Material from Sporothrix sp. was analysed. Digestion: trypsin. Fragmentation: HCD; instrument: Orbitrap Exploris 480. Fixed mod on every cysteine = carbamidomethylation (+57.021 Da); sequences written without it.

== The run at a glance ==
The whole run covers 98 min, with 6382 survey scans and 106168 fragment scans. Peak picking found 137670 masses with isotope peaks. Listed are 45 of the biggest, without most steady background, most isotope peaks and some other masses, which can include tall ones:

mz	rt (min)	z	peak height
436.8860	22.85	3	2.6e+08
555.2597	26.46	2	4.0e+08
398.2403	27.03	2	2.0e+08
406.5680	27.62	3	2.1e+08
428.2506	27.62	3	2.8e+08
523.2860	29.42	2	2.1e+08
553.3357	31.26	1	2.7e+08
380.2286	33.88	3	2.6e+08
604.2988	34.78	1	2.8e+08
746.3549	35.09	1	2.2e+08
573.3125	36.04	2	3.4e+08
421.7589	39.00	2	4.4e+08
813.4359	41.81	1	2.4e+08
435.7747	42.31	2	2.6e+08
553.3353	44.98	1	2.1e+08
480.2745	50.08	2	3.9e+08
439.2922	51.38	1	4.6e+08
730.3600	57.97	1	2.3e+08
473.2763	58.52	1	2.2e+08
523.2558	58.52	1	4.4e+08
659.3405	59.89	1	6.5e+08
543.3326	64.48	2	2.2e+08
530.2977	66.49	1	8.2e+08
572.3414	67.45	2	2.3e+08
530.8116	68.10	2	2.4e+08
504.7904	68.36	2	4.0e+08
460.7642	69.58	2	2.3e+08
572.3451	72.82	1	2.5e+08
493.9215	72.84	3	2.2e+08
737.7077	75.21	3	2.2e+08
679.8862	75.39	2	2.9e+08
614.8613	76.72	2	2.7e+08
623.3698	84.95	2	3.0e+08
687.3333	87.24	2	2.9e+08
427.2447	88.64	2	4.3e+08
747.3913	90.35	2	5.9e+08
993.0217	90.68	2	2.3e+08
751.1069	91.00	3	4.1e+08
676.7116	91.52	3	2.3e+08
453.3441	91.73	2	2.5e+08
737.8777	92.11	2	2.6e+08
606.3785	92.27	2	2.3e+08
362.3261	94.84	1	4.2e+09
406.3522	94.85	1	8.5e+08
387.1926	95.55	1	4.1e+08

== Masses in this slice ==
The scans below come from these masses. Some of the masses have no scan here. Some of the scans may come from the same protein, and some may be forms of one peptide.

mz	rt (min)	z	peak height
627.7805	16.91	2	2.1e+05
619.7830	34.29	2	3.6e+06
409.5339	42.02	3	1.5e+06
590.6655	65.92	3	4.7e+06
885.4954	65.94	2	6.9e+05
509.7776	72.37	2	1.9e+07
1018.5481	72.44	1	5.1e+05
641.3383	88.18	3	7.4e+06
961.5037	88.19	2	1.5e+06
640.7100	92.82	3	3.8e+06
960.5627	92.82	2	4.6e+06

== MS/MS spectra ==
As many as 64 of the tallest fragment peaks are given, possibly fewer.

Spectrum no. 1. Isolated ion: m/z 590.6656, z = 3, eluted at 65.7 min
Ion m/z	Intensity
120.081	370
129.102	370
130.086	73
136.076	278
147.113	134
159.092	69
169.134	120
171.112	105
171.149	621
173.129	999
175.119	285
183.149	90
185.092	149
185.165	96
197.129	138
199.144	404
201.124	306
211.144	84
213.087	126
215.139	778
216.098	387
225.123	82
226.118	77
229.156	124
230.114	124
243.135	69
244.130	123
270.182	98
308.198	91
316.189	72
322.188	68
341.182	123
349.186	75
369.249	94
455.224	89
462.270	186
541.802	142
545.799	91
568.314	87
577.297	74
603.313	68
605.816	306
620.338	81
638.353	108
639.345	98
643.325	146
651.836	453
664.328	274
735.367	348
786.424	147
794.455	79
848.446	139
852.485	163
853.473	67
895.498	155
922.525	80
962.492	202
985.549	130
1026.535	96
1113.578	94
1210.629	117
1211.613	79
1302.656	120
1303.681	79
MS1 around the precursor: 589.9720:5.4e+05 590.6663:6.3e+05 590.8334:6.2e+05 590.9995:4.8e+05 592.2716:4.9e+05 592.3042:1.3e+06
Peptide: VVLGVPDKNLASDISSR
Confidence in the match: 99%
Protein: Nucleolar protein 56 (nop56, A0ABP0DRV9, Sporothrix epigloea)
Labelled peaks: [(175.119, "y1+"), (349.186, "y3+"), (462.270, "y4+"), (577.297, "y5+"), (664.328, "y6+"), (735.367, "y7+"), (848.446, "y8+"), (962.492, "y9+"), (545.799, "y10++"), (603.313, "y11++"), (1302.656, "y12+"), (651.836, "y12++"), (786.424, "y15++"), (199.144, "b2+"), (369.249, "b4+"), (922.525, "b9+"), (643.325, "y12-NH3++"), (171.149, "a2+"), (270.182, "int VLG"), (341.182, "int PDK"), (455.224, "int PDKN"), (568.314, "int PDKNL"), (639.345, "int PDKNLA")]

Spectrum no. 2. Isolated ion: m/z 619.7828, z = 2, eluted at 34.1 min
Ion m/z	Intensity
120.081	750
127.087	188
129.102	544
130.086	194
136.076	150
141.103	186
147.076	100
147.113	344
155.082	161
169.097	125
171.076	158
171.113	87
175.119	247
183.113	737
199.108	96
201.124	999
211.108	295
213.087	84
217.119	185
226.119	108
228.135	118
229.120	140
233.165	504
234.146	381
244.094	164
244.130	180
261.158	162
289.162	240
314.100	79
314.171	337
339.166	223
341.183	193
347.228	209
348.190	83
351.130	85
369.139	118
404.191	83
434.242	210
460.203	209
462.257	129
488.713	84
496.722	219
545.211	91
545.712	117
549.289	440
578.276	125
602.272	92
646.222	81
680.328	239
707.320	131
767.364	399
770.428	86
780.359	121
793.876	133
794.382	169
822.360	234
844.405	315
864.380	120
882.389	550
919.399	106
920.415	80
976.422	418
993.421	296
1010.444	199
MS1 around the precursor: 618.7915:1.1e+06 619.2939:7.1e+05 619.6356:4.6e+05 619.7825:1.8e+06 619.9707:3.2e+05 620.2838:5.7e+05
Peptide: EVQDSMSDLSK
Confidence in the match: 99%
Protein: a variant or close relative of Nucleolar protein 56 (nop56, A0ABP0DRV9, Sporothrix epigloea)
Labelled peaks: [(147.113, "y1+"), (234.146, "y2+"), (347.228, "y3+"), (462.257, "y4+"), (549.289, "y5+"), (680.328, "y6+"), (767.364, "y7+"), (882.389, "y8+"), (1010.444, "y9+"), (229.120, "b2+"), (129.102, "y1-H2O+"), (130.086, "y1-NH3+"), (217.119, "y2-NH3+"), (864.380, "y8-H2O+"), (993.421, "y9-NH3+"), (496.722, "y9-H2O++"), (211.108, "b2-H2O+"), (339.166, "b3-H2O+"), (201.124, "a2+")]

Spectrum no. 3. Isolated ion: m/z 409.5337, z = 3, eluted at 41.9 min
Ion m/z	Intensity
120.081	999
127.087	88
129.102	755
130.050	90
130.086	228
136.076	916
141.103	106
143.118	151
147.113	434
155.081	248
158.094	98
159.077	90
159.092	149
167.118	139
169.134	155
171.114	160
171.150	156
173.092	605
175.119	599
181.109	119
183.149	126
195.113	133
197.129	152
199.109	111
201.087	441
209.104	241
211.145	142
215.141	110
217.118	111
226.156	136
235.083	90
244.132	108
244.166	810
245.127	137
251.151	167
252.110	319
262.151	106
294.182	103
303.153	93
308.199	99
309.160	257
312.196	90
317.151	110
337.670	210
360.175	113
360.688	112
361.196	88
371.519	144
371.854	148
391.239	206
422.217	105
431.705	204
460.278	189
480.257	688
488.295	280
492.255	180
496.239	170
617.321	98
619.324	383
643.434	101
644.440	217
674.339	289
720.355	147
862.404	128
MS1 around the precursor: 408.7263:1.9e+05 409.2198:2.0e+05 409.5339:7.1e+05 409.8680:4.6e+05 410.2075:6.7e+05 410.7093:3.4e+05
Peptide: [+43.0058]-AHLGMGHAFSR
Confidence in the match: 80%
Competing matches: something else [20%]
Protein: Nucleolar protein 56 (nop56, A0ABP0DRV9, Sporothrix epigloea), if the peptide is right
Labelled peaks: [(175.119, "y1+"), (262.151, "y2+"), (480.257, "y4+"), (617.321, "y5+"), (309.160, "y5++"), (674.339, "y6+"), (337.670, "y6++"), (862.404, "y8+"), (431.705, "y8++"), (371.519, "y10+++"), (252.110, "b2+"), (422.217, "b4+"), (158.094, "y1-NH3+"), (245.127, "y2-NH3+"), (120.081, "immonium F"), (371.854, "y10+++ isotope")]

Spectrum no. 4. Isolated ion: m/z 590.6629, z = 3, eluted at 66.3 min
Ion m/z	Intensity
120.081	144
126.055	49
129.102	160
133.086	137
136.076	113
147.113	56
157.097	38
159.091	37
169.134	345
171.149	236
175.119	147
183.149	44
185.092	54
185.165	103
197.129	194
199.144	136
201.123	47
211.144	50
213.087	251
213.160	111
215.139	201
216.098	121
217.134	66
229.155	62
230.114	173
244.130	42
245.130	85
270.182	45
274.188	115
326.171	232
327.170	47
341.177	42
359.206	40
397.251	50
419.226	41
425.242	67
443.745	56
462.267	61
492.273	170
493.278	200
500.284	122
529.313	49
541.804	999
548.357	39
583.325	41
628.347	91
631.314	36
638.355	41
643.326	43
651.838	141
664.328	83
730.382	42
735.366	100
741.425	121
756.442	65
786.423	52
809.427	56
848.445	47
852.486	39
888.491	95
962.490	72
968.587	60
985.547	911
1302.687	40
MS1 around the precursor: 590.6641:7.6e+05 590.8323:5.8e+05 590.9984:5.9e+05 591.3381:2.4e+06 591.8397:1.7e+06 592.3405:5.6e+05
Same precursor as scan 1. Recurring here: scan 1's y1+, y4+, y6+, y7+, y8+, y9+, y12++ and y15++.
Peptide: VVLGVPDKNLASDISSR
Confidence in the match: 90%
Protein: Nucleolar protein 56 (nop56, A0ABP0DRV9, Sporothrix epigloea)
Labelled peaks: [(175.119, "y1+"), (462.267, "y4+"), (664.328, "y6+"), (735.366, "y7+"), (848.445, "y8+"), (962.490, "y9+"), (651.838, "y12++"), (786.423, "y15++"), (199.144, "b2+"), (643.326, "y12-NH3++"), (171.149, "a2+")]

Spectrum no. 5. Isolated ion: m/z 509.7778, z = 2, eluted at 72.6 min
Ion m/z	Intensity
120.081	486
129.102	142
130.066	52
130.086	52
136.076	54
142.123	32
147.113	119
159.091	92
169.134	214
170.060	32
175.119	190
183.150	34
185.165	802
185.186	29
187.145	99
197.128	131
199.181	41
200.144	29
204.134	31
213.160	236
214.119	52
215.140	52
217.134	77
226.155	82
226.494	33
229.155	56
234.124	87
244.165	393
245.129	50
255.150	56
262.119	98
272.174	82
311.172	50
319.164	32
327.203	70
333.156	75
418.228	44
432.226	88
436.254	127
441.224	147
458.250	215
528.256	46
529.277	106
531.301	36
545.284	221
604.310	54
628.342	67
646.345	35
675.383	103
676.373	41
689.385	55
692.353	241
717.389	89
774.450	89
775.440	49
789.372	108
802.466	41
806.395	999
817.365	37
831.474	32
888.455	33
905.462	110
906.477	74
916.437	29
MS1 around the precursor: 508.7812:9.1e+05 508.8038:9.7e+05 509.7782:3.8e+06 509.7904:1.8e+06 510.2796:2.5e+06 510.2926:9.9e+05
Peptide: LVNFSPWR
Confidence in the match: 99%
Protein: Nucleolar protein 56 (nop56, A0ABP0DRV9, Sporothrix epigloea)
Labelled peaks: [(175.119, "y1+"), (458.250, "y3+"), (545.284, "y4+"), (692.353, "y5+"), (806.395, "y6+"), (905.462, "y7+"), (213.160, "b2+"), (327.203, "b3+"), (441.224, "y3-NH3+"), (528.256, "y4-NH3+"), (789.372, "y6-NH3+"), (185.165, "a2+"), (214.119, "int VN"), (234.124, "int NF-CO"), (262.119, "int NF"), (120.081, "immonium F"), (159.091, "immonium W")]

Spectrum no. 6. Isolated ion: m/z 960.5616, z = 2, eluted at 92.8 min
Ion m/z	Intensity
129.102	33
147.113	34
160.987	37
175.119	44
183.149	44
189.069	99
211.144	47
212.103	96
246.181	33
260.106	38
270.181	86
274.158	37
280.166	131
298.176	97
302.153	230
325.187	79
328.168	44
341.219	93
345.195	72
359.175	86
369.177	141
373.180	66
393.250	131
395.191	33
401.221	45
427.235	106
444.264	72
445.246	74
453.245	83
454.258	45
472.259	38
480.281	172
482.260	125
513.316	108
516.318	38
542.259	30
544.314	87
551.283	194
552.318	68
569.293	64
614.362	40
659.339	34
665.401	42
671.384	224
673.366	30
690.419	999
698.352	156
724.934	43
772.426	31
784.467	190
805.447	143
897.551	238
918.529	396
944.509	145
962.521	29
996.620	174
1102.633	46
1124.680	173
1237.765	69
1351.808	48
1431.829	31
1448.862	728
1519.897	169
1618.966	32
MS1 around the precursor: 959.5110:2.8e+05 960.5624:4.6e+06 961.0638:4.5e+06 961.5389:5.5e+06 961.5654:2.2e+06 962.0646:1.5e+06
Peptide: MGIVAPNLQVILGTPVAAR
Confidence in the match: 99%
Protein: Nucleolar protein 56 (nop56, A0ABP0DRV9, Sporothrix epigloea)
Labelled peaks: [(175.119, "y1+"), (513.316, "y5+"), (614.362, "y6+"), (671.384, "y7+"), (784.467, "y8+"), (897.551, "y9+"), (996.620, "y10+"), (1124.680, "y11+"), (1237.765, "y12+"), (1351.808, "y13+"), (1448.862, "y14+"), (724.934, "y14++"), (1519.897, "y15+"), (1618.966, "y16+"), (189.069, "b2+"), (302.153, "b3+"), (401.221, "b4+"), (472.259, "b5+"), (1431.829, "y14-NH3+"), (274.158, "a3+"), (444.264, "a5+"), (270.181, "int GIV"), (280.166, "int TPV-H2O"), (298.176, "int TPV"), (325.187, "int PNL"), (341.219, "int LQV"), (453.245, "int PNLQ"), (552.318, "int PNLQV"), (665.401, "int PNLQVI")]

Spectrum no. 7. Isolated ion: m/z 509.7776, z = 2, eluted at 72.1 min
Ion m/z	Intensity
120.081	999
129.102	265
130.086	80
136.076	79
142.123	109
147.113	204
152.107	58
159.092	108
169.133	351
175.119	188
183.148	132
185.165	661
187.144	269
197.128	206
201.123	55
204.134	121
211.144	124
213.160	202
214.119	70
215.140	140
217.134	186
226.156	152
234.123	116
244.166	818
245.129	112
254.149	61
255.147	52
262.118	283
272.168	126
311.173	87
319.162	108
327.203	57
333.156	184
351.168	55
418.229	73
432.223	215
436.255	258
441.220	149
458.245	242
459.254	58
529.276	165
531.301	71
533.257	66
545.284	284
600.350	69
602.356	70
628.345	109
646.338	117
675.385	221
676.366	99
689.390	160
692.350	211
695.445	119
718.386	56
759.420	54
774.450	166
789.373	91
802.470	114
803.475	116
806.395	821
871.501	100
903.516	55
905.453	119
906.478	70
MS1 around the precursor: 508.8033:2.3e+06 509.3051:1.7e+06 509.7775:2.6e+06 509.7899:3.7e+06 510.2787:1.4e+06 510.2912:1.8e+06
Same precursor as scan 5. The peaks in common include that scan's b2+, b3+, y1+, y3+, y4+, y5+, y6+ and y7+.
Peptide: LVNFSPWR
Confidence in the match: 99%
Protein: Nucleolar protein 56 (nop56, A0ABP0DRV9, Sporothrix epigloea)
Labelled peaks: [(175.119, "y1+"), (458.245, "y3+"), (545.284, "y4+"), (692.350, "y5+"), (806.395, "y6+"), (905.453, "y7+"), (213.160, "b2+"), (327.203, "b3+"), (441.220, "y3-NH3+"), (789.373, "y6-NH3+"), (185.165, "a2+"), (120.081, "immonium F"), (159.092, "immonium W")]

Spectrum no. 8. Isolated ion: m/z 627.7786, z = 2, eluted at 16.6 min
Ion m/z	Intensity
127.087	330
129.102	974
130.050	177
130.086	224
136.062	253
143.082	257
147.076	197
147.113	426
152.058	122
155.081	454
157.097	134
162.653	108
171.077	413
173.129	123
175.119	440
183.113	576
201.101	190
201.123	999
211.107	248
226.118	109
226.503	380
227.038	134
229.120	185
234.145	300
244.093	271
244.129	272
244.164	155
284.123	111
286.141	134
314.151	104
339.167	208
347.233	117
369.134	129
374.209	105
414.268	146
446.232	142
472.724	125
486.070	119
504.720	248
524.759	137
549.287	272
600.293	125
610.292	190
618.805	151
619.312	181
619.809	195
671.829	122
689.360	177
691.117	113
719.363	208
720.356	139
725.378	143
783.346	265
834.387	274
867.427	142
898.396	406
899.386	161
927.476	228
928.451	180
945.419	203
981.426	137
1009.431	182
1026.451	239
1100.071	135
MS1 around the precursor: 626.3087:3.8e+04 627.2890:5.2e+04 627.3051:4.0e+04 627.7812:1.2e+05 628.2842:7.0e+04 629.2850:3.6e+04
Against scan 2, this peptide measures about 15.99 Da heavier. Recurring here: that scan's b2+, y1+, y2+, y3+ and y5+. Moved by the same mass: that scan's y7+ to 783.346, y8+ to 898.396, y9+ to 1026.451.
Peptide: EVQDSM[+15.9949]SDLSK
Confidence in the match: 99%
Protein: a variant or close relative of Nucleolar protein 56 (nop56, A0ABP0DRV9, Sporothrix epigloea)
Labelled peaks: [(147.113, "y1+"), (234.145, "y2+"), (347.233, "y3+"), (549.287, "y5+"), (783.346, "y7+"), (898.396, "y8+"), (1026.451, "y9+"), (229.120, "b2+"), (129.102, "y1-H2O+"), (130.086, "y1-NH3+"), (719.363, "y7-CH4SO+"), (834.387, "y8-CH4SO+"), (1009.431, "y9-NH3+"), (504.720, "y9-H2O++"), (211.107, "b2-H2O+"), (339.167, "b3-H2O+"), (201.123, "a2+")]

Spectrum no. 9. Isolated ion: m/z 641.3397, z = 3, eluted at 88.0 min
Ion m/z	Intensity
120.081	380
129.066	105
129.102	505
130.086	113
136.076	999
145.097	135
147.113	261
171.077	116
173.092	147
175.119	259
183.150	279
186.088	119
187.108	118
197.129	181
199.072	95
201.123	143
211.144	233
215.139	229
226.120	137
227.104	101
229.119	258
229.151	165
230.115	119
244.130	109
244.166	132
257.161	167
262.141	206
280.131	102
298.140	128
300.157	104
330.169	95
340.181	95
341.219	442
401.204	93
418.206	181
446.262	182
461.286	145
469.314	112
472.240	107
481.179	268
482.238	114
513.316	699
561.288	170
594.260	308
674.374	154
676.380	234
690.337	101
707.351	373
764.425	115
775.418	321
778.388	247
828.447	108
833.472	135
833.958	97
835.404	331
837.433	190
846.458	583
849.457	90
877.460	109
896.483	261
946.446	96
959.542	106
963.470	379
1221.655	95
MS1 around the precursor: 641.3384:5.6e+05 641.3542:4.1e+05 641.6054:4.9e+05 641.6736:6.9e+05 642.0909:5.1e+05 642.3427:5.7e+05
Peptide: NDNHIIQQIATLDALDK
Confidence in the match: 99%
Protein: Nucleolar protein 56 (nop56, A0ABP0DRV9, Sporothrix epigloea)
Labelled peaks: [(147.113, "y1+"), (262.141, "y2+"), (446.262, "y4+"), (561.288, "y5+"), (674.374, "y6+"), (775.418, "y7+"), (846.458, "y8+"), (959.542, "y9+"), (481.179, "b4+"), (594.260, "b5+"), (707.351, "b6+"), (835.404, "b7+"), (418.206, "b7++"), (963.470, "b8+"), (482.238, "b8++"), (129.102, "y1-H2O+"), (130.086, "y1-NH3+"), (244.130, "y2-H2O+"), (828.447, "y8-H2O+"), (946.446, "b8-NH3+"), (300.157, "int LDA"), (330.169, "int TLD"), (401.204, "int ATLD")]

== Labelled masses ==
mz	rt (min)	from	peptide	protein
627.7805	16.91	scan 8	EVQDSM[+15.9949]SDLSK	a variant or close relative of nop56
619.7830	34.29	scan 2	EVQDSMSDLSK	a variant or close relative of nop56
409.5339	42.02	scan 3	[+43.0058]-AHLGMGHAFSR (uncertain)	nop56, if the peptide is right
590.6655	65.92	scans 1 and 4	VVLGVPDKNLASDISSR	nop56
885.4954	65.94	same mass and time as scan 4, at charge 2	VVLGVPDKNLASDISSR	nop56
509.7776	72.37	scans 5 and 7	LVNFSPWR	nop56
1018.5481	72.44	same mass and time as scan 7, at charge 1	LVNFSPWR	nop56
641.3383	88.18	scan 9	NDNHIIQQIATLDALDK	nop56
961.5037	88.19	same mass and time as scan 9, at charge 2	NDNHIIQQIATLDALDK	nop56
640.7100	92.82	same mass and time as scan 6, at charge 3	MGIVAPNLQVILGTPVAAR	nop56
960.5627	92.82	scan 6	MGIVAPNLQVILGTPVAAR	nop56

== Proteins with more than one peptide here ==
- Scans 1, 2, 4, 5, 6, 7, 8 and 9: 5 peptides of Nucleolar protein 56 (nop56, A0ABP0DRV9, Sporothrix epigloea) or of its close relatives. Scan 3 may belong here too.